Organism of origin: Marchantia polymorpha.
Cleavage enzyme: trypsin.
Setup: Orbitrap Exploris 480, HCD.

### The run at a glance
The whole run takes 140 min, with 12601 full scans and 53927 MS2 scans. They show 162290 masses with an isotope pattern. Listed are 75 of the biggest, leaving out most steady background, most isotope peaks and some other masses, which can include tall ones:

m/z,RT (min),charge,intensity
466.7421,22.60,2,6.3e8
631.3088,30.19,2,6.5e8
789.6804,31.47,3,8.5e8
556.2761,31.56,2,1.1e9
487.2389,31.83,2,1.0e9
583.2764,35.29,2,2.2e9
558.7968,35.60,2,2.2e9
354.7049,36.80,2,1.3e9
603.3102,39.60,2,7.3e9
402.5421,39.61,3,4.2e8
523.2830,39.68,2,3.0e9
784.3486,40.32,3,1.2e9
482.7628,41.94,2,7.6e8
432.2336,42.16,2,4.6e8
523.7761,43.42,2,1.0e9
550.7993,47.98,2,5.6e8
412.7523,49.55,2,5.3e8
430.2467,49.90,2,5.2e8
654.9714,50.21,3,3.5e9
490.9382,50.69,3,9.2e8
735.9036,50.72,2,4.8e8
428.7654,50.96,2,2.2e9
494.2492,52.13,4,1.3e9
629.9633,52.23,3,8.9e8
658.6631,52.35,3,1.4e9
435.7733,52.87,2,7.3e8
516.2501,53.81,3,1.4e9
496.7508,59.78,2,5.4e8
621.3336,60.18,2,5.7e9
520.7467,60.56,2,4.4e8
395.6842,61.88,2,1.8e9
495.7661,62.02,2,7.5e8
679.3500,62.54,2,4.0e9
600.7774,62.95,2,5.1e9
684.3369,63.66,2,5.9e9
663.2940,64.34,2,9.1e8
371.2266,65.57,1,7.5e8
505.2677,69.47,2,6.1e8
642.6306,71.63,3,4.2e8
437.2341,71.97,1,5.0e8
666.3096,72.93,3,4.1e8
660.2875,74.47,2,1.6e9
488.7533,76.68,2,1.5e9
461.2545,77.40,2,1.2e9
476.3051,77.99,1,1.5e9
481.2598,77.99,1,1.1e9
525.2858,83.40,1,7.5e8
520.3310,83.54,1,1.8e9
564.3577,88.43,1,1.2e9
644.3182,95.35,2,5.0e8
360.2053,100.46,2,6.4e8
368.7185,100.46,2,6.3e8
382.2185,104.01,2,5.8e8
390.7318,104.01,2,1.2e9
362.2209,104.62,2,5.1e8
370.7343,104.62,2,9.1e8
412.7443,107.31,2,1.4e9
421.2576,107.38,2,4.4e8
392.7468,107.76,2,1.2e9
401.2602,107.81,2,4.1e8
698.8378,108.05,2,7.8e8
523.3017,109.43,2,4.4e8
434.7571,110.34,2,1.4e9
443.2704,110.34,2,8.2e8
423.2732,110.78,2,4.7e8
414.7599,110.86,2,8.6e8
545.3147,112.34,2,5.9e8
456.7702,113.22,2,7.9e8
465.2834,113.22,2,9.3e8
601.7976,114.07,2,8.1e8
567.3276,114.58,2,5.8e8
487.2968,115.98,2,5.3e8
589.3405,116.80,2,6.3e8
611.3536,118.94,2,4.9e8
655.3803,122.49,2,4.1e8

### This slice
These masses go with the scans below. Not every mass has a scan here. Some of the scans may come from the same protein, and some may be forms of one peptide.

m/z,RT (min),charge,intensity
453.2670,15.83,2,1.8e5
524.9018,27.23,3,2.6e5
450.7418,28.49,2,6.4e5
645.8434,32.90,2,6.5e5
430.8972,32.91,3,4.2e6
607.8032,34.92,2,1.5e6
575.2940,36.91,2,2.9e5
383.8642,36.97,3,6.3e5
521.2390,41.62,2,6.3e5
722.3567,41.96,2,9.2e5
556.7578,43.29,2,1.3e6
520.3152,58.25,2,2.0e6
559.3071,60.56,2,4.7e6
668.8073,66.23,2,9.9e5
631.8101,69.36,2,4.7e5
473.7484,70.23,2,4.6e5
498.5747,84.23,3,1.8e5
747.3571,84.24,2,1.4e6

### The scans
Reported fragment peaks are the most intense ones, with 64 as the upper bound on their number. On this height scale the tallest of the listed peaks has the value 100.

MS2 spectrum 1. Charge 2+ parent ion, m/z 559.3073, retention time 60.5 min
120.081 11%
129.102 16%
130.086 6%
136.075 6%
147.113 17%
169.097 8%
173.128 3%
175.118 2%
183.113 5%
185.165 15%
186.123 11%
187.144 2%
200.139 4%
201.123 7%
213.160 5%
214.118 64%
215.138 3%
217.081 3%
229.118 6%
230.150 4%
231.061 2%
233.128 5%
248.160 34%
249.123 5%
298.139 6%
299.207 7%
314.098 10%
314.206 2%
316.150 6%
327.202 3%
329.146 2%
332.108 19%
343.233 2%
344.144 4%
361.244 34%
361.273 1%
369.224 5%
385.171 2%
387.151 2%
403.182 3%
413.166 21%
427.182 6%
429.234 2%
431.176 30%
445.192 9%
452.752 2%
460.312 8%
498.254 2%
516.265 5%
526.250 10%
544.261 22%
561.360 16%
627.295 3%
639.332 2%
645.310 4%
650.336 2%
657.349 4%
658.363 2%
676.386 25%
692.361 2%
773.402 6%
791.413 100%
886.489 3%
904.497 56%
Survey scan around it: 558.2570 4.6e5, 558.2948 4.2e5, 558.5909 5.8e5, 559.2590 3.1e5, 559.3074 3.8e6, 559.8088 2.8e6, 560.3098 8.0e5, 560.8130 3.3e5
Candidate peptides:
  GGVIDDTVITK, probability 99%
Fragment ions:
120.081 11% ?
129.102 16% y1-H2O
130.086 6% y1-NH3
136.075 6% ?
147.113 17% y1
169.097 8% ?
173.128 3% int(TV-CO)
175.118 2% ?
183.113 5% int(TV-H2O)
185.165 15% int(VI-CO)
186.123 11% a3
187.144 2% int(IT-CO)
200.139 4% ?
201.123 7% int(TV)
213.160 5% int(VI)
214.118 64% b3
215.138 3% int(IT)
217.081 3% int(DT)
229.118 6% int(ID)
230.150 4% y2-H2O
231.061 2% int(DD)
233.128 5% ?
248.160 34% y2
249.123 5% ?
298.139 6% int(DTV-H2O)
299.207 7% a4
314.098 10% int(DDT-H2O)
314.206 2% int(TVI)
316.150 6% int(DTV)
327.202 3% b4
329.146 2% ?
332.108 19% int(DDT)
343.233 2% y3-H2O
344.144 4% int(IDD)
361.244 34% y3
361.273 1% ?
369.224 5% ?
385.171 2% ?
387.151 2% ?
403.182 3% ?
413.166 21% ?
427.182 6% ?
429.234 2% int(DTVI)
431.176 30% int(DDTV)
445.192 9% int(IDDT)
452.752 2% y8++
460.312 8% y4
498.254 2% ?
516.265 5% ?
526.250 10% ?
544.261 22% ?
561.360 16% y5
627.295 3% ?
639.332 2% ?
645.310 4% ?
650.336 2% ?
657.349 4% ?
658.363 2% ?
676.386 25% y6
692.361 2% ?
773.402 6% y7-H2O
791.413 100% y7
886.489 3% y8-H2O
904.497 56% y8

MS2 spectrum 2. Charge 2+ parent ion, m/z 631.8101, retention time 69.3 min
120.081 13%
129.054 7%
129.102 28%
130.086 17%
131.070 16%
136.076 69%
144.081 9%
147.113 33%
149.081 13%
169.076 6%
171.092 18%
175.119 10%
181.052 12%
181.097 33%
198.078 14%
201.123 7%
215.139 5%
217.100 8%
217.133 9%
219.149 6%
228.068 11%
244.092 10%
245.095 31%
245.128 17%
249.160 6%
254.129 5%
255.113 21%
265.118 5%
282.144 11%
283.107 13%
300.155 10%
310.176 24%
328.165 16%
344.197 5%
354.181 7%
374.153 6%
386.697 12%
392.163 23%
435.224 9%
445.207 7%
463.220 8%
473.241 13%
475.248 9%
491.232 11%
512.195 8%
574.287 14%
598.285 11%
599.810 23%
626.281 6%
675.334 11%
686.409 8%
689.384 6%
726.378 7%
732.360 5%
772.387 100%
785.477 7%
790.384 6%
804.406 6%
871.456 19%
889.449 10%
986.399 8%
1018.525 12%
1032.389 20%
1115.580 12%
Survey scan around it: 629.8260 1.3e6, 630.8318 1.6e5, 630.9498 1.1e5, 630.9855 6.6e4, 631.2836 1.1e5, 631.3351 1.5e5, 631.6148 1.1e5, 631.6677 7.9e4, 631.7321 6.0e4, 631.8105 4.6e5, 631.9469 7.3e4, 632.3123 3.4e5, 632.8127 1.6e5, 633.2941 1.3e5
Candidate peptides:
  M[Oxidation]PFVPTTYYK, probability 99%
Fragment ions:
120.081 13% imm F
129.054 7% ?
129.102 28% y1-H2O
130.086 17% y1-NH3
131.070 16% ?
136.076 69% imm Y
144.081 9% ?
147.113 33% y1
149.081 13% ?
169.076 6% ?
171.092 18% ?
175.119 10% ?
181.052 12% ?
181.097 33% b2-CH4SO
198.078 14% ?
201.123 7% ?
215.139 5% ?
217.100 8% a2
217.133 9% int(PF-CO)
219.149 6% ?
228.068 11% ?
244.092 10% ?
245.095 31% b2
245.128 17% int(PF)
249.160 6% ?
254.129 5% ?
255.113 21% ?
265.118 5% int(TY)
282.144 11% int(PTT-H2O)
283.107 13% ?
300.155 10% int(PTT)
310.176 24% y2
328.165 16% b3-CH4SO
344.197 5% int(PFV)
354.181 7% ?
374.153 6% b3-H2O
386.697 12% y6++
392.163 23% b3
435.224 9% ?
445.207 7% ?
463.220 8% int(PTTY)
473.241 13% y3
475.248 9% ?
491.232 11% b4
512.195 8% ?
574.287 14% y4
598.285 11% ?
599.810 23% precursor-CH4SO++
626.281 6% int(PTTYY)
675.334 11% y5
686.409 8% ?
689.384 6% ?
726.378 7% b7-CH4SO
732.360 5% ?
772.387 100% y6
785.477 7% ?
790.384 6% b7
804.406 6% ?
871.456 19% y7
889.449 10% b8-CH4SO
986.399 8% ?
1018.525 12% y8
1032.389 20% ?
1115.580 12% y9

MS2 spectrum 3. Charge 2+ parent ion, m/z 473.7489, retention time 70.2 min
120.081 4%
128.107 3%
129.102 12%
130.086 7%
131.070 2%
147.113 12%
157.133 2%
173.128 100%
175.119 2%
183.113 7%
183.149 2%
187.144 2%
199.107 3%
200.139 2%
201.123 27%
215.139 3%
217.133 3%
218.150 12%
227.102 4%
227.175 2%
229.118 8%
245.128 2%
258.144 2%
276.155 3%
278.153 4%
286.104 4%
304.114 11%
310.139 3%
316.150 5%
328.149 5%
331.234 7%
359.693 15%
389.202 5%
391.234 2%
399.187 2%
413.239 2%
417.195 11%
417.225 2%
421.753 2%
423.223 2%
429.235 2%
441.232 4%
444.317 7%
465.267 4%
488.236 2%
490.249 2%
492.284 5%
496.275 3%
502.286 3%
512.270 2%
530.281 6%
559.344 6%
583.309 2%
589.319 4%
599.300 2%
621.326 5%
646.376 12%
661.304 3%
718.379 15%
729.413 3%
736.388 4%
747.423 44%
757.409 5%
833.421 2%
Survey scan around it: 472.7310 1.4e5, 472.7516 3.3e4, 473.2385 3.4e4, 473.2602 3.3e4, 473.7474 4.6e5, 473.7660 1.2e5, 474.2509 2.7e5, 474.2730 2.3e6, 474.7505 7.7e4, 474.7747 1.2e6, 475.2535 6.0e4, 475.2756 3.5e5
Candidate peptides:
  LDPETLMK, probability 99%
Fragment ions:
120.081 4% ?
128.107 3% ?
129.102 12% y1-H2O
130.086 7% y1-NH3
131.070 2% ?
147.113 12% y1
157.133 2% ?
173.128 100% ?
175.119 2% ?
183.113 7% ?
183.149 2% ?
187.144 2% ?
199.107 3% ?
200.139 2% ?
201.123 27% a2
215.139 3% ?
217.133 3% ?
218.150 12% ?
227.102 4% ?
227.175 2% ?
229.118 8% b2
245.128 2% ?
258.144 2% ?
276.155 3% ?
278.153 4% y2
286.104 4% ?
304.114 11% ?
310.139 3% int(PET-H2O)
316.150 5% ?
328.149 5% int(PET)
331.234 7% ?
359.693 15% y6++
389.202 5% ?
391.234 2% y3
399.187 2% ?
413.239 2% ?
417.195 11% ?
417.225 2% ?
421.753 2% ?
423.223 2% ?
429.235 2% ?
441.232 4% int(PETL)
444.317 7% ?
465.267 4% ?
488.236 2% ?
490.249 2% ?
492.284 5% y4
496.275 3% ?
502.286 3% ?
512.270 2% ?
530.281 6% ?
559.344 6% ?
583.309 2% ?
589.319 4% ?
599.300 2% ?
621.326 5% y5
646.376 12% ?
661.304 3% ?
718.379 15% y6
729.413 3% ?
736.388 4% ?
747.423 44% ?
757.409 5% ?
833.421 2% ?

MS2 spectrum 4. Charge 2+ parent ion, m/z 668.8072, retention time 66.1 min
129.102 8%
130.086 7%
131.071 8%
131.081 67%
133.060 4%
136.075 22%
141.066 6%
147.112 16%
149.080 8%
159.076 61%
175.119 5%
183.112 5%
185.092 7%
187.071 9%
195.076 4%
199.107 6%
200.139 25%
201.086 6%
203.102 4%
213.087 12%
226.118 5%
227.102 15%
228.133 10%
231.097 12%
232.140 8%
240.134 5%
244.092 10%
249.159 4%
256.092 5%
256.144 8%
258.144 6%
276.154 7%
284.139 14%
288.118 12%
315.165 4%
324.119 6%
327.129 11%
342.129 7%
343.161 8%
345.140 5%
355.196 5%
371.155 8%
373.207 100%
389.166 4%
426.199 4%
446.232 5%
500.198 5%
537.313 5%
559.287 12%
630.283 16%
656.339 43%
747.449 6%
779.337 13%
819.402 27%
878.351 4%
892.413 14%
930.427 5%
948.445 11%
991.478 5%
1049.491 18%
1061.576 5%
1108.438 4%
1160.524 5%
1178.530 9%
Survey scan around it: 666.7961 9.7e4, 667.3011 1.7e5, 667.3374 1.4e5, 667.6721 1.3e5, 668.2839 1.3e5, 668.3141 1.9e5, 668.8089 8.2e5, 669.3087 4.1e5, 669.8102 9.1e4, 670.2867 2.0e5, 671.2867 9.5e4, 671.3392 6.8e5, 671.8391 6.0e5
Candidate peptides:
  SAETEYPWPEK, probability 99%
Fragment ions:
129.102 8% y1-H2O
130.086 7% y1-NH3
131.071 8% ?
131.081 67% a2
133.060 4% ?
136.075 22% imm Y
141.066 6% b2-H2O
147.112 16% y1
149.080 8% ?
159.076 61% b2
175.119 5% ?
183.112 5% ?
185.092 7% ?
187.071 9% ?
195.076 4% ?
199.107 6% int(PE-CO)
200.139 25% ?
201.086 6% int(AE)
203.102 4% int(ET-CO)
213.087 12% int(ET-H2O)
226.118 5% ?
227.102 15% int(PE)
228.133 10% ?
231.097 12% int(ET)
232.140 8% ?
240.134 5% ?
244.092 10% ?
249.159 4% ?
256.092 5% ?
256.144 8% int(PW-CO)
258.144 6% y2-H2O
276.154 7% y2
284.139 14% int(PW)
288.118 12% b3
315.165 4% ?
324.119 6% ?
327.129 11% ?
342.129 7% ?
343.161 8% ?
345.140 5% ?
355.196 5% y3-H2O
371.155 8% b4-H2O
373.207 100% y3
389.166 4% b4
426.199 4% ?
446.232 5% ?
500.198 5% b5-H2O
537.313 5% ?
559.287 12% y4
630.283 16% ?
656.339 43% y5
747.449 6% ?
779.337 13% ?
819.402 27% y6
878.351 4% ?
892.413 14% ?
930.427 5% y7-H2O
948.445 11% y7
991.478 5% ?
1049.491 18% y8
1061.576 5% ?
1108.438 4% ?
1160.524 5% y9-H2O
1178.530 9% y9

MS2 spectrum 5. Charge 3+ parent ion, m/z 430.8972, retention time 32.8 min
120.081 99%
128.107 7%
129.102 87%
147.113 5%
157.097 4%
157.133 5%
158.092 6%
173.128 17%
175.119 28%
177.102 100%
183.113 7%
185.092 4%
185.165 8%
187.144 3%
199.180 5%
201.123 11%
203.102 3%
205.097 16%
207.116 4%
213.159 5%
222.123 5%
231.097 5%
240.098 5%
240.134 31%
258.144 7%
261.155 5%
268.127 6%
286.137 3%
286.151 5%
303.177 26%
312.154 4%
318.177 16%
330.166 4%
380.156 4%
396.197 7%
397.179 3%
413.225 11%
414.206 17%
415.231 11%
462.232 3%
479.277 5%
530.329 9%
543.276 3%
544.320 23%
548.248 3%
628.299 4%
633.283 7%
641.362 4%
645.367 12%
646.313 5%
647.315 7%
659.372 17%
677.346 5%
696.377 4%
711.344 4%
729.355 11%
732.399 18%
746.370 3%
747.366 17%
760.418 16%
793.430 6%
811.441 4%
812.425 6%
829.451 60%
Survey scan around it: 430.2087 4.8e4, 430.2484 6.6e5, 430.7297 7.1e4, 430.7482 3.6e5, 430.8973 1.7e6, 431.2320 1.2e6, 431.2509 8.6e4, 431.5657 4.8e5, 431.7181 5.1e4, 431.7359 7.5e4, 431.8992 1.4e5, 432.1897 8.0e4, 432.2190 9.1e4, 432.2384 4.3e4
Candidate peptides:
  GFEKPSTIQQR, probability 99%
Fragment ions:
120.081 99% imm F
128.107 7% ?
129.102 87% ?
147.113 5% ?
157.097 4% int(PS-CO)
157.133 5% ?
158.092 6% y1-NH3
173.128 17% ?
175.119 28% y1
177.102 100% a2
183.113 7% ?
185.092 4% int(PS)
185.165 8% ?
187.144 3% ?
199.180 5% ?
201.123 11% ?
203.102 3% ?
205.097 16% b2
207.116 4% ?
213.159 5% ?
222.123 5% ?
231.097 5% ?
240.098 5% ?
240.134 31% int(EK-H2O)
258.144 7% int(EK)
261.155 5% ?
268.127 6% int(PST-H2O)
286.137 3% int(PST)
286.151 5% y2-NH3
303.177 26% y2
312.154 4% ?
318.177 16% ?
330.166 4% ?
380.156 4% ?
396.197 7% ?
397.179 3% ?
413.225 11% y3-H2O
414.206 17% y3-NH3
415.231 11% y7++
462.232 3% b4
479.277 5% y8++
530.329 9% ?
543.276 3% ?
544.320 23% y4
548.248 3% ?
628.299 4% ?
633.283 7% ?
641.362 4% ?
645.367 12% y5
646.313 5% b6
647.315 7% ?
659.372 17% ?
677.346 5% ?
696.377 4% ?
711.344 4% ?
729.355 11% b7-H2O
732.399 18% y6
746.370 3% ?
747.366 17% b7
760.418 16% ?
793.430 6% ?
811.441 4% y7-H2O
812.425 6% y7-NH3
829.451 60% y7

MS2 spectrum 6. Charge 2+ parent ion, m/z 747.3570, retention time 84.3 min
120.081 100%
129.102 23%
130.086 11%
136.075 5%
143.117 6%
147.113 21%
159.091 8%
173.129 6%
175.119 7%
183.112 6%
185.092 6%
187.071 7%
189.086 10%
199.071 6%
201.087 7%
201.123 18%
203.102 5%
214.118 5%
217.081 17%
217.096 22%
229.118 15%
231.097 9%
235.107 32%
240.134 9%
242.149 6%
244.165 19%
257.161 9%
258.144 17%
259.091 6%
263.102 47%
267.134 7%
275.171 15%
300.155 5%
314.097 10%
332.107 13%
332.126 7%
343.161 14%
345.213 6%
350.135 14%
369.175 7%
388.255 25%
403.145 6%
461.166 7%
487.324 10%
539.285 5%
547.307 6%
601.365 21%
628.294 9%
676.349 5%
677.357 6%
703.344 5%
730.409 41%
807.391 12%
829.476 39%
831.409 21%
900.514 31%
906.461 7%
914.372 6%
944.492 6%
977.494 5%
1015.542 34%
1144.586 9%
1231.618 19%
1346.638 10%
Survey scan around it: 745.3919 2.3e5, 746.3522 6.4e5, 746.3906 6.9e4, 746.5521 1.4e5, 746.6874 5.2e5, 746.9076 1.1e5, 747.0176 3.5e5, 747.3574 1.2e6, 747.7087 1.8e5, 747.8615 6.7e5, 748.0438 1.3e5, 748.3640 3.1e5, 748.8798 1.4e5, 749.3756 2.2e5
Candidate peptides:
  FDSEDAVENVLQK, probability 99%
Fragment ions:
120.081 100% imm F
129.102 23% y1-H2O
130.086 11% y1-NH3
136.075 5% ?
143.117 6% ?
147.113 21% y1
159.091 8% ?
173.129 6% ?
175.119 7% ?
183.112 6% ?
185.092 6% ?
187.071 7% int(DA)
189.086 10% int(SE-CO)
199.071 6% int(SE-H2O)
201.087 7% ?
201.123 18% int(VE-CO)
203.102 5% ?
214.118 5% int(NV)
217.081 17% int(SE)
217.096 22% ?
229.118 15% int(VE)
231.097 9% ?
235.107 32% a2
240.134 9% ?
242.149 6% int(LQ)
244.165 19% ?
257.161 9% y2-H2O
258.144 17% y2-NH3
259.091 6% ?
263.102 47% b2
267.134 7% ?
275.171 15% y2
300.155 5% int(AVE)
314.097 10% int(DSE-H2O)
332.107 13% int(DSE)
332.126 7% b3-H2O
343.161 14% int(VEN)
345.213 6% ?
350.135 14% b3
369.175 7% ?
388.255 25% y3
403.145 6% int(SEDA)
461.166 7% b4-H2O
487.324 10% y4
539.285 5% ?
547.307 6% ?
601.365 21% y5
628.294 9% ?
676.349 5% ?
677.357 6% ?
703.344 5% ?
730.409 41% y6
807.391 12% ?
829.476 39% y7
831.409 21% ?
900.514 31% y8
906.461 7% ?
914.372 6% ?
944.492 6% ?
977.494 5% ?
1015.542 34% y9
1144.586 9% y10
1231.618 19% y11
1346.638 10% y12

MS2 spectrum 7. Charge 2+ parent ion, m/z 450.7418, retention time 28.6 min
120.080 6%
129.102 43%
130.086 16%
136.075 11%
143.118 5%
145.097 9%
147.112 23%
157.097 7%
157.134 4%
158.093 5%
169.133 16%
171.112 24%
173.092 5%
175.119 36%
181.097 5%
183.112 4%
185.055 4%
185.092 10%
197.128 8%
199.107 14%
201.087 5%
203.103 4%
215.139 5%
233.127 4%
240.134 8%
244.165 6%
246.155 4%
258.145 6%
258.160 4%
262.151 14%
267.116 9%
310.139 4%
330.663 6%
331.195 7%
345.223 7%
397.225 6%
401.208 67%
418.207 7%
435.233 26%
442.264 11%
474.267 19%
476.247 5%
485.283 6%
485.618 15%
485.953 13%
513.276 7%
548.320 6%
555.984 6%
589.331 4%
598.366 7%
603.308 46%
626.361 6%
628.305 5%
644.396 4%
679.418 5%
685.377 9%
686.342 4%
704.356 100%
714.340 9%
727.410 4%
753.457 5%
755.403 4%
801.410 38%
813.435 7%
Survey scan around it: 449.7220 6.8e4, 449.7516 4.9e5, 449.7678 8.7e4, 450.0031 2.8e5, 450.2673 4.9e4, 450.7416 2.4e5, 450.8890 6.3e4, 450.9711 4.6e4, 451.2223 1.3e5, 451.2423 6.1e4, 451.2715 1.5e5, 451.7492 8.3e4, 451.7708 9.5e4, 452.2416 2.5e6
Candidate peptides:
  VPTEEVAR, probability 99%
Fragment ions:
120.080 6% ?
129.102 43% ?
130.086 16% ?
136.075 11% ?
143.118 5% int(VA-CO)
145.097 9% ?
147.112 23% ?
157.097 7% ?
157.134 4% ?
158.093 5% y1-NH3
169.133 16% a2
171.112 24% int(VA)
173.092 5% ?
175.119 36% y1
181.097 5% int(PT-H2O)
183.112 4% ?
185.055 4% ?
185.092 10% ?
197.128 8% b2
199.107 14% int(PT)
201.087 5% ?
203.103 4% ?
215.139 5% ?
233.127 4% ?
240.134 8% ?
244.165 6% ?
246.155 4% y2
258.145 6% ?
258.160 4% ?
262.151 14% ?
267.116 9% ?
310.139 4% ?
330.663 6% ?
331.195 7% ?
345.223 7% y3
397.225 6% ?
401.208 67% y7++
418.207 7% ?
435.233 26% ?
442.264 11% ?
474.267 19% y4
476.247 5% ?
485.283 6% ?
485.618 15% ?
485.953 13% ?
513.276 7% ?
548.320 6% ?
555.984 6% ?
589.331 4% ?
598.366 7% ?
603.308 46% y5
626.361 6% ?
628.305 5% ?
644.396 4% ?
679.418 5% ?
685.377 9% ?
686.342 4% y6-H2O
704.356 100% y6
714.340 9% ?
727.410 4% ?
753.457 5% ?
755.403 4% ?
801.410 38% y7
813.435 7% ?

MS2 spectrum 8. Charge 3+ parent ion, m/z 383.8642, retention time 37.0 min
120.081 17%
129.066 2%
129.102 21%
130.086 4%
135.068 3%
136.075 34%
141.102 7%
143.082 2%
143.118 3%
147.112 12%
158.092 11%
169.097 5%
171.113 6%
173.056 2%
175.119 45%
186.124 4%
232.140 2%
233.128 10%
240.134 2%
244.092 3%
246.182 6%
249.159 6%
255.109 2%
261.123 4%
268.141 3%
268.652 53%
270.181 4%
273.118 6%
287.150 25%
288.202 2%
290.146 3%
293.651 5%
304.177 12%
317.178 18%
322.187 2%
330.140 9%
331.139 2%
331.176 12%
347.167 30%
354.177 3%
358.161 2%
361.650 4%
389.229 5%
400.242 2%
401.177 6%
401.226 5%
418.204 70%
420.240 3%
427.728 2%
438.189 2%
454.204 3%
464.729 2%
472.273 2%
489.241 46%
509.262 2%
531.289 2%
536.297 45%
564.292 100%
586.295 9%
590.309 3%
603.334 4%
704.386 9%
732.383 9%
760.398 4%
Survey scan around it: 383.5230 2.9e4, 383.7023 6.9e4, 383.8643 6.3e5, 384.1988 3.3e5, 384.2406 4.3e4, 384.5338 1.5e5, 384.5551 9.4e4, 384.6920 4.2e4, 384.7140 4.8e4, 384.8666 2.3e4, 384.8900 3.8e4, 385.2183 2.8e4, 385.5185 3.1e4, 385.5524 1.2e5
Candidate peptides:
  FRPYPAAGDR, probability 99%
Fragment ions:
120.081 17% imm F
129.066 2% int(AG)
129.102 21% ?
130.086 4% ?
135.068 3% ?
136.075 34% imm Y
141.102 7% int(PA-CO)
143.082 2% int(AA)
143.118 3% ?
147.112 12% ?
158.092 11% y1-NH3
169.097 5% int(PA)
171.113 6% ?
173.056 2% int(GD)
175.119 45% y1
186.124 4% ?
232.140 2% ?
233.128 10% int(PY-CO)
240.134 2% int(PAA)
244.092 3% int(AGD)
246.182 6% ?
249.159 6% ?
255.109 2% ?
261.123 4% int(PY)
268.141 3% ?
268.652 53% ?
270.181 4% ?
273.118 6% y2-NH3
287.150 25% b2-NH3
288.202 2% ?
290.146 3% y2
293.651 5% y6++
304.177 12% b2
317.178 18% ?
322.187 2% ?
330.140 9% y3-NH3
331.139 2% ?
331.176 12% b5++
347.167 30% y3
354.177 3% ?
358.161 2% ?
361.650 4% ?
389.229 5% ?
400.242 2% ?
401.177 6% y4-NH3
401.226 5% b3
418.204 70% y4
420.240 3% ?
427.728 2% ?
438.189 2% ?
454.204 3% ?
464.729 2% ?
472.273 2% ?
489.241 46% y5
509.262 2% ?
531.289 2% ?
536.297 45% a4
564.292 100% b4
586.295 9% y6
590.309 3% ?
603.334 4% ?
704.386 9% a6
732.383 9% b6
760.398 4% ?

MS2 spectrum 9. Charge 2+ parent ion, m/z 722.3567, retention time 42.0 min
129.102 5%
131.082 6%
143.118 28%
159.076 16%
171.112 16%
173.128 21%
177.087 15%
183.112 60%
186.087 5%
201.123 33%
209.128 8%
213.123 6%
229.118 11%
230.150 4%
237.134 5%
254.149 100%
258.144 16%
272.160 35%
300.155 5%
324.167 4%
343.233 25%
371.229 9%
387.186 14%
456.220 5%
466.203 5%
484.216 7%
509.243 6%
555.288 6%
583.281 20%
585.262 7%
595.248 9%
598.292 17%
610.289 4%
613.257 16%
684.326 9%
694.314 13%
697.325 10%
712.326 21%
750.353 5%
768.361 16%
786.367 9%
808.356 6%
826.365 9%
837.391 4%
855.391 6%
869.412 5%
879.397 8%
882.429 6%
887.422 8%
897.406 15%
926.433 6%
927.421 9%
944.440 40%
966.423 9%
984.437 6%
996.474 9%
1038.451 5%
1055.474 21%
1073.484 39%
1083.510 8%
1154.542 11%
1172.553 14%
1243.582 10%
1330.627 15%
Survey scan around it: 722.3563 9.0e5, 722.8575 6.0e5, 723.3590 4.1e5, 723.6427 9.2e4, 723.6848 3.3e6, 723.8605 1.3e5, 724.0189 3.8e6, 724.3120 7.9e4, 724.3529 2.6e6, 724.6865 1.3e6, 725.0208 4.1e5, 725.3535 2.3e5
Candidate peptides:
  ISAVEGTTSHVNASA, probability 99%
Fragment ions:
129.102 5% ?
131.082 6% ?
143.118 28% int(AV-CO)
159.076 16% y2-H2O
171.112 16% int(AV)
173.128 21% a2
177.087 15% y2
183.112 60% b2-H2O
186.087 5% int(NA)
201.123 33% b2
209.128 8% ?
213.123 6% ?
229.118 11% int(VE)
230.150 4% ?
237.134 5% int(HV)
254.149 100% b3-H2O
258.144 16% int(SAV)
272.160 35% b3
300.155 5% int(AVE)
324.167 4% int(SHV)
343.233 25% a4
371.229 9% b4
387.186 14% int(SAVE)
456.220 5% ?
466.203 5% ?
484.216 7% ?
509.243 6% ?
555.288 6% ?
583.281 20% ?
585.262 7% ?
595.248 9% ?
598.292 17% y6
610.289 4% ?
613.257 16% ?
684.326 9% ?
694.314 13% ?
697.325 10% ?
712.326 21% ?
750.353 5% ?
768.361 16% y8-H2O
786.367 9% y8
808.356 6% ?
826.365 9% ?
837.391 4% ?
855.391 6% ?
869.412 5% y9-H2O
879.397 8% ?
882.429 6% ?
887.422 8% y9
897.406 15% ?
926.433 6% y10-H2O
927.421 9% y10-NH3
944.440 40% y10
966.423 9% ?
984.437 6% ?
996.474 9% ?
1038.451 5% ?
1055.474 21% y11-H2O
1073.484 39% y11
1083.510 8% ?
1154.542 11% y12-H2O
1172.553 14% y12
1243.582 10% y13
1330.627 15% y14

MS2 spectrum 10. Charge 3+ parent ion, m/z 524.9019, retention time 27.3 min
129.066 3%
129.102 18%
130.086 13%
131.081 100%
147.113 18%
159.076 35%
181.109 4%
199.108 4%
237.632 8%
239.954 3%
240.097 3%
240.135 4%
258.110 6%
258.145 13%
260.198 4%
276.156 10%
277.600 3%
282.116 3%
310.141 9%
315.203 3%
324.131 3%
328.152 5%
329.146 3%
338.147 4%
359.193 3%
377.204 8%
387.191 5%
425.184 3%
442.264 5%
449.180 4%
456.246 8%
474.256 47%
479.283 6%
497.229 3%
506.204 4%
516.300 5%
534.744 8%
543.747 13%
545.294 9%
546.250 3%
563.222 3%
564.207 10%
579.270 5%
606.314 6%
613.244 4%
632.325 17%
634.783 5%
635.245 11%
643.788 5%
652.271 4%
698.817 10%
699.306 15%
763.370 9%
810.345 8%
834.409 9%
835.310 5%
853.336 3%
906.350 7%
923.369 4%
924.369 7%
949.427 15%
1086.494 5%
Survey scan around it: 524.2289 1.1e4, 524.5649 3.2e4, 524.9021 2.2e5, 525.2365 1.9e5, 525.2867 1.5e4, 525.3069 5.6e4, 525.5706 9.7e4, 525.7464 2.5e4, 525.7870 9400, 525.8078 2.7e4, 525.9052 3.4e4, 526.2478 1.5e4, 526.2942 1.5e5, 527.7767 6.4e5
Candidate peptides:
  SAQEAHDAMSAPTEK, probability 99%
Fragment ions:
129.066 3% ?
129.102 18% y1-H2O
130.086 13% y1-NH3
131.081 100% a2
147.113 18% y1
159.076 35% b2
181.109 4% ?
199.108 4% int(PT)
237.632 8% y4++
239.954 3% ?
240.097 3% int(QE-H2O)
240.135 4% ?
258.110 6% int(QE)
258.145 13% y2-H2O
260.198 4% ?
276.156 10% y2
277.600 3% ?
282.116 3% ?
310.141 9% int(PTE-H2O)
315.203 3% ?
324.131 3% int(AHD)
328.152 5% int(PTE)
329.146 3% int(AQE)
338.147 4% int(EAH)
359.193 3% y3-H2O
377.204 8% y3
387.191 5% ?
425.184 3% ?
442.264 5% ?
449.180 4% ?
456.246 8% y4-H2O
474.256 47% y4
479.283 6% ?
497.229 3% ?
506.204 4% ?
516.300 5% ?
534.744 8% y10-H2O++
543.747 13% y10++
545.294 9% y5
546.250 3% ?
563.222 3% ?
564.207 10% ?
579.270 5% y11++
606.314 6% ?
613.244 4% ?
632.325 17% y6
634.783 5% y12-H2O++
635.245 11% ?
643.788 5% y12++
652.271 4% ?
698.817 10% y13-H2O++
699.306 15% y13-NH3++
763.370 9% y7
810.345 8% b8
834.409 9% y8
835.310 5% ?
853.336 3% ?
906.350 7% ?
923.369 4% b9-H2O
924.369 7% ?
949.427 15% y9
1086.494 5% y10

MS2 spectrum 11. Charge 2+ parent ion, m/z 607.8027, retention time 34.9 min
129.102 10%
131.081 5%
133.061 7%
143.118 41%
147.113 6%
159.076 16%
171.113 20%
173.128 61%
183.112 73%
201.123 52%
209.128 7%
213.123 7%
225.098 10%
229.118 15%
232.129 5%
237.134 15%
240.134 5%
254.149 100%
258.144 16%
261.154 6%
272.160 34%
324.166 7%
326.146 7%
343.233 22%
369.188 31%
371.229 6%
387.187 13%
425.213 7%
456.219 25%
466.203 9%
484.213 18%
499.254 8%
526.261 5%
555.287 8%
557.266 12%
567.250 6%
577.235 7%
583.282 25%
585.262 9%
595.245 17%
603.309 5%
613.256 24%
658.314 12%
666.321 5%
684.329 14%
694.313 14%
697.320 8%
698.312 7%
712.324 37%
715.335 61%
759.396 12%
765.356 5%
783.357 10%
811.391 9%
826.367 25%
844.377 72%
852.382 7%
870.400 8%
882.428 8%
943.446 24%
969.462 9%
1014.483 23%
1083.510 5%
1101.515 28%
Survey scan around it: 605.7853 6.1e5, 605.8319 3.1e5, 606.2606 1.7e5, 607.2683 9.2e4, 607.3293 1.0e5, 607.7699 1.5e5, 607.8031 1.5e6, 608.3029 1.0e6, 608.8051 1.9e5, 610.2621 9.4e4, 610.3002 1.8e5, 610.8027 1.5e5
Compared with scan 9, the neutral mass is about 229.11 Da lighter. Recurring here: scan 9's b2, b3 and b4. Moved by the same mass: that scan's y6 to 369.188 (y3 here), y8 to 557.266 (y5 here), y9 to 658.314 (y6 here), y10 to 715.335 (y7 here), y11 to 844.377 (y8 here).
Candidate peptides:
  ISAVEGTTSHVN, probability 99%
Fragment ions:
129.102 10% ?
131.081 5% int(SA-CO)
133.061 7% y1
143.118 41% int(AV-CO)
147.113 6% ?
159.076 16% int(SA)
171.113 20% int(AV)
173.128 61% a2
183.112 73% b2-H2O
201.123 52% b2
209.128 7% ?
213.123 7% ?
225.098 10% int(SH)
229.118 15% int(VE)
232.129 5% y2
237.134 15% int(HV)
240.134 5% int(SAV-H2O)
254.149 100% b3-H2O
258.144 16% int(SAV)
261.154 6% ?
272.160 34% b3
324.166 7% int(SHV)
326.146 7% int(TSH)
343.233 22% a4
369.188 31% y3
371.229 6% b4
387.187 13% int(SAVE)
425.213 7% int(TSHV)
456.219 25% y4
466.203 9% ?
484.213 18% ?
499.254 8% ?
526.261 5% ?
555.287 8% ?
557.266 12% y5
567.250 6% ?
577.235 7% ?
583.282 25% ?
585.262 9% ?
595.245 17% ?
603.309 5% ?
613.256 24% ?
658.314 12% y6
666.321 5% ?
684.329 14% ?
694.313 14% ?
697.320 8% y7-H2O
698.312 7% y7-NH3
712.324 37% ?
715.335 61% y7
759.396 12% ?
765.356 5% ?
783.357 10% ?
811.391 9% ?
826.367 25% y8-H2O
844.377 72% y8
852.382 7% ?
870.400 8% ?
882.428 8% ?
943.446 24% y9
969.462 9% ?
1014.483 23% y10
1083.510 5% y11-H2O
1101.515 28% y11

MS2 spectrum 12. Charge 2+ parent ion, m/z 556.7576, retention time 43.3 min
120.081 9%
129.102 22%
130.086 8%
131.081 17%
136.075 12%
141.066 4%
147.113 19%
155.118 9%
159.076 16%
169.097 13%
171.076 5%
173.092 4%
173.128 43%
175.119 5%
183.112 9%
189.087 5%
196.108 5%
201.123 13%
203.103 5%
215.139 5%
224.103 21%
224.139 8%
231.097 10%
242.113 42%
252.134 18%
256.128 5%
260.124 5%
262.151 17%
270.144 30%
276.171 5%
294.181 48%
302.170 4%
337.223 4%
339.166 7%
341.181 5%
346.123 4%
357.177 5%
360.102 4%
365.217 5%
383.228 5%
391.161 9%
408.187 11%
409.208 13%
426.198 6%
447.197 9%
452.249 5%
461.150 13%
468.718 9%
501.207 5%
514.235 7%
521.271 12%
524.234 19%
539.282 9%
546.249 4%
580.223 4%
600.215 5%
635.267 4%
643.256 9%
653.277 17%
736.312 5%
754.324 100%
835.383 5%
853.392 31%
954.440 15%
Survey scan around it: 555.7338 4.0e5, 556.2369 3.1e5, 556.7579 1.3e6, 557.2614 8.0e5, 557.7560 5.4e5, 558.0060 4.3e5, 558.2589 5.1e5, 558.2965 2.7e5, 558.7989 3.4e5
Candidate peptides:
  ASTVTEDDFK, probability 99%
Fragment ions:
120.081 9% imm F
129.102 22% y1-H2O
130.086 8% y1-NH3
131.081 17% a2
136.075 12% ?
141.066 4% b2-H2O
147.113 19% y1
155.118 9% ?
159.076 16% b2
169.097 13% ?
171.076 5% int(ST-H2O)
173.092 4% ?
173.128 43% int(TV-CO)
175.119 5% ?
183.112 9% int(TV-H2O)
189.087 5% int(ST)
196.108 5% ?
201.123 13% int(TV)
203.103 5% int(TE-CO)
215.139 5% ?
224.103 21% ?
224.139 8% ?
231.097 10% int(TE)
242.113 42% b3-H2O
252.134 18% ?
256.128 5% ?
260.124 5% b3
262.151 17% ?
270.144 30% ?
276.171 5% y2-H2O
294.181 48% y2
302.170 4% int(TVT)
337.223 4% ?
339.166 7% ?
341.181 5% b4-H2O
346.123 4% int(TED)
357.177 5% ?
360.102 4% int(EDD)
365.217 5% ?
383.228 5% ?
391.161 9% ?
408.187 11% ?
409.208 13% y3
426.198 6% ?
447.197 9% ?
452.249 5% ?
461.150 13% int(TEDD)
468.718 9% y8-H2O++
501.207 5% ?
514.235 7% ?
521.271 12% ?
524.234 19% y4
539.282 9% ?
546.249 4% ?
580.223 4% ?
600.215 5% ?
635.267 4% y5-H2O
643.256 9% ?
653.277 17% y5
736.312 5% y6-H2O
754.324 100% y6
835.383 5% y7-H2O
853.392 31% y7
954.440 15% y8

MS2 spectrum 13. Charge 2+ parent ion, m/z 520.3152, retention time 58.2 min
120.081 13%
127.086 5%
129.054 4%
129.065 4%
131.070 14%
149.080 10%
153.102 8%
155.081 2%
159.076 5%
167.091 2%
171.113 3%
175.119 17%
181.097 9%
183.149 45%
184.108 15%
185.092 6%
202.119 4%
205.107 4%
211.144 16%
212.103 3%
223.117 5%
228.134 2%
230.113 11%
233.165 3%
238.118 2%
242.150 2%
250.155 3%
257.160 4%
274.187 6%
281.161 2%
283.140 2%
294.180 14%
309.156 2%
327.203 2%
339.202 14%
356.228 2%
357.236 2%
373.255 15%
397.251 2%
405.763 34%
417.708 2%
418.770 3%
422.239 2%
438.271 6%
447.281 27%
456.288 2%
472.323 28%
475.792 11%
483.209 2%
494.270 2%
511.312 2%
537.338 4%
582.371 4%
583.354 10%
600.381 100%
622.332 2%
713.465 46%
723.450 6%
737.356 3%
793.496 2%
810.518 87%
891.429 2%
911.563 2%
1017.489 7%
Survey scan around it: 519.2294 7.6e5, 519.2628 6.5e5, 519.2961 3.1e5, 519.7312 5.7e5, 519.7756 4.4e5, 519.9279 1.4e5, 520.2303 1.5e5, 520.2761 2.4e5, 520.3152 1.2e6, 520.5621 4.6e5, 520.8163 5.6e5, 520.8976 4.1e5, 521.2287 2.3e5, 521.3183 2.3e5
Candidate peptides:
  AGTPIQVVVR, probability 99%
Fragment ions:
120.081 13% ?
127.086 5% ?
129.054 4% ?
129.065 4% b2
131.070 14% ?
149.080 10% ?
153.102 8% ?
155.081 2% ?
159.076 5% int(GT)
167.091 2% ?
171.113 3% ?
175.119 17% y1
181.097 9% ?
183.149 45% int(PI-CO)
184.108 15% ?
185.092 6% ?
202.119 4% a3
205.107 4% ?
211.144 16% int(PI)
212.103 3% b3-H2O
223.117 5% ?
228.134 2% int(QV)
230.113 11% b3
233.165 3% ?
238.118 2% ?
242.150 2% int(IQ)
250.155 3% ?
257.160 4% y2-NH3
274.187 6% y2
281.161 2% ?
283.140 2% ?
294.180 14% ?
309.156 2% b4-H2O
327.203 2% int(QVV)
339.202 14% int(PIQ)
356.228 2% y3-NH3
357.236 2% y6++
373.255 15% y3
397.251 2% y7-NH3++
405.763 34% y7++
417.708 2% ?
418.770 3% ?
422.239 2% b5-H2O
438.271 6% int(PIQV)
447.281 27% y8-H2O++
456.288 2% y8++
472.323 28% y4
475.792 11% y9-H2O++
483.209 2% ?
494.270 2% ?
511.312 2% precursor-H2O++
537.338 4% int(PIQVV)
582.371 4% ?
583.354 10% y5-NH3
600.381 100% y5
622.332 2% ?
713.465 46% y6
723.450 6% ?
737.356 3% ?
793.496 2% y7-NH3
810.518 87% y7
891.429 2% ?
911.563 2% y8
1017.489 7% ?

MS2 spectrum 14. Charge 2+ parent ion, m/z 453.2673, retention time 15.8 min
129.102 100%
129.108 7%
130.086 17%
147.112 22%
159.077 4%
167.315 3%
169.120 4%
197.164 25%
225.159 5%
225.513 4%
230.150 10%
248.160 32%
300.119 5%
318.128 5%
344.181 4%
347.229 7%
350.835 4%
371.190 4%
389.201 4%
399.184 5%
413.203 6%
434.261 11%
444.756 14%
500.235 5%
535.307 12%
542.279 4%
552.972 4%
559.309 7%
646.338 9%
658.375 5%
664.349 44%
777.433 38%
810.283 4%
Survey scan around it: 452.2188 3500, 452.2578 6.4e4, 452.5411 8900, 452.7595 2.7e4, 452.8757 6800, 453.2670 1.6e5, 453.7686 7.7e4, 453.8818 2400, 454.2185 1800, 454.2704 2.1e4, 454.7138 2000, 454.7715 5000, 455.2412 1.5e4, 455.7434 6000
Candidate peptides:
  KIETSVTK, probability 99%
Fragment ions:
129.102 100% y1-H2O
129.108 7% ?
130.086 17% y1-NH3
147.112 22% y1
159.077 4% ?
167.315 3% ?
169.120 4% ?
197.164 25% ?
225.159 5% b2-NH3
225.513 4% ?
230.150 10% y2-H2O
248.160 32% y2
300.119 5% int(ETS-H2O)
318.128 5% int(ETS)
344.181 4% int(IET)
347.229 7% y3
350.835 4% ?
371.190 4% ?
389.201 4% int(TSVT)
399.184 5% ?
413.203 6% ?
434.261 11% y4
444.756 14% precursor-NH3++
500.235 5% ?
535.307 12% y5
542.279 4% b5-NH3
552.972 4% ?
559.309 7% b5
646.338 9% y6-H2O
658.375 5% b6
664.349 44% y6
777.433 38% y7
810.283 4% ?

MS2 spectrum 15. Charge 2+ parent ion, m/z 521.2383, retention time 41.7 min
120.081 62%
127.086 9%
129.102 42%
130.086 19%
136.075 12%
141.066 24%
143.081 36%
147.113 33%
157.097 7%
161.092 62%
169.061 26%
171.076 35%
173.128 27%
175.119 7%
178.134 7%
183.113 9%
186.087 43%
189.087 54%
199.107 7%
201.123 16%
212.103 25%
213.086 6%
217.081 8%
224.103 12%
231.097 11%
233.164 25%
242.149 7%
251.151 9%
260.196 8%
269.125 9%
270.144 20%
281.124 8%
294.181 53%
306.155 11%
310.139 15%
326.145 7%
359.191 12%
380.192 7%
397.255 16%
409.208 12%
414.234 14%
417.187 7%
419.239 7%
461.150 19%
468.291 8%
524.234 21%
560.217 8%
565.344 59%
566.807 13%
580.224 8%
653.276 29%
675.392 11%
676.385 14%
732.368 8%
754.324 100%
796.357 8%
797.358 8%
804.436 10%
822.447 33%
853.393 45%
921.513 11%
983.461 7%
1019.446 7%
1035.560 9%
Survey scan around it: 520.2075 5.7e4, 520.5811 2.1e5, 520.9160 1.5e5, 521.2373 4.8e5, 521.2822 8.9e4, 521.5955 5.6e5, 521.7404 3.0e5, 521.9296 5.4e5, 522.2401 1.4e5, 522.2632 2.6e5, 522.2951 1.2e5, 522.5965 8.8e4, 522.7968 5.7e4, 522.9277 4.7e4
Against scan 12, the neutral mass is about 71.04 Da lighter. Shared peaks include scan 12's y1, y2, y3, y4, y5, y6 and y7. Moved by the same mass: scan 12's b3 to 189.087 (b2 here).
Candidate peptides:
  STVTEDDFK, probability 99%
Fragment ions:
120.081 62% imm F
127.086 9% ?
129.102 42% y1-H2O
130.086 19% y1-NH3
136.075 12% ?
141.066 24% ?
143.081 36% ?
147.113 33% y1
157.097 7% ?
161.092 62% a2
169.061 26% ?
171.076 35% b2-H2O
173.128 27% int(TV-CO)
175.119 7% ?
178.134 7% ?
183.113 9% int(TV-H2O)
186.087 43% ?
189.087 54% b2
199.107 7% ?
201.123 16% int(TV)
212.103 25% ?
213.086 6% int(TE-H2O)
217.081 8% ?
224.103 12% ?
231.097 11% int(TE)
233.164 25% ?
242.149 7% ?
251.151 9% ?
260.196 8% ?
269.125 9% ?
270.144 20% b3-H2O
281.124 8% ?
294.181 53% y2
306.155 11% ?
310.139 15% ?
326.145 7% ?
359.191 12% ?
380.192 7% ?
397.255 16% ?
409.208 12% y3
414.234 14% ?
417.187 7% ?
419.239 7% ?
461.150 19% int(TEDD)
468.291 8% ?
524.234 21% y4
560.217 8% ?
565.344 59% ?
566.807 13% ?
580.224 8% ?
653.276 29% y5
675.392 11% ?
676.385 14% ?
732.368 8% ?
754.324 100% y6
796.357 8% ?
797.358 8% ?
804.436 10% ?
822.447 33% ?
853.393 45% y7
921.513 11% ?
983.461 7% ?
1019.446 7% ?
1035.560 9% ?

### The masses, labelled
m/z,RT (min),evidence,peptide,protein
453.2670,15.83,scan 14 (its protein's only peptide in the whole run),KIETSVTK,"20 kDa chaperonin, chloroplastic (A0A176VF36) (rests on one peptide)"
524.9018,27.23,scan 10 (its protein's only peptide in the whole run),SAQEAHDAMSAPTEK,Fatty acid hydroxylase domain-containing protein (A0A176W624) (rests on one peptide)
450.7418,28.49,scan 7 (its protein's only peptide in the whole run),VPTEEVAR,Pentacotripeptide-repeat region of PRORP domain-containing protein (A0A176VNS6) (rests on one peptide)
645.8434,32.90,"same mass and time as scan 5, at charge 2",GFEKPSTIQQR,RNA helicase (A0A176VKJ8)
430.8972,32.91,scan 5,GFEKPSTIQQR,RNA helicase (A0A176VKJ8)
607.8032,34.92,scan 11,ISAVEGTTSHVN,acetyl-CoA carboxytransferase (A0A176W7B8)
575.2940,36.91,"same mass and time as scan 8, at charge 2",FRPYPAAGDR,RRM domain-containing protein (A0A176WDB5)
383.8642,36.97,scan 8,FRPYPAAGDR,RRM domain-containing protein (A0A176WDB5)
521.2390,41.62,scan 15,STVTEDDFK,RRM domain-containing protein (A0A176WDB5)
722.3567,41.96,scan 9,ISAVEGTTSHVNASA,acetyl-CoA carboxytransferase (A0A176W7B8)
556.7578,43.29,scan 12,ASTVTEDDFK,RRM domain-containing protein (A0A176WDB5)
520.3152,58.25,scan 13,AGTPIQVVVR,"Aminomethyltransferase, mitochondrial (A0A176WBQ4)"
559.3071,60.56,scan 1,GGVIDDTVITK,"Aminomethyltransferase, mitochondrial (A0A176WBQ4)"
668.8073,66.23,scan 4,SAETEYPWPEK,acetyl-CoA carboxytransferase (A0A176W7B8)
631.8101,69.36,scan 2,M[Oxidation]PFVPTTYYK,"Aminomethyltransferase, mitochondrial (A0A176WBQ4)"
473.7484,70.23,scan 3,LDPETLMK,acetyl-CoA carboxytransferase (A0A176W7B8)
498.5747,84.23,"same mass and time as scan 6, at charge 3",FDSEDAVENVLQK,RRM domain-containing protein (A0A176WDB5)
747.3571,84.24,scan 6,FDSEDAVENVLQK,RRM domain-containing protein (A0A176WDB5)

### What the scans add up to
- Scans 1, 2 and 13: 3 peptides of Aminomethyltransferase, mitochondrial (AXG93_1474s1190, A0A176WBQ4). These scans cover residues 554-564, 804-813 and 824-833 of its 835 residues.
- Scans 3, 4, 9 and 11: 4 peptides of acetyl-CoA carboxytransferase (AXG93_223s1210, A0A176W7B8). These scans cover residues 179-189, 508-515 and 568-582 of its 587 residues.
- Scans 6, 8, 12 and 15: 4 peptides of RRM domain-containing protein (AXG93_3617s1200, A0A176WDB5). These scans cover residues 114-123, 154-166 and 499-508 of its 510 residues.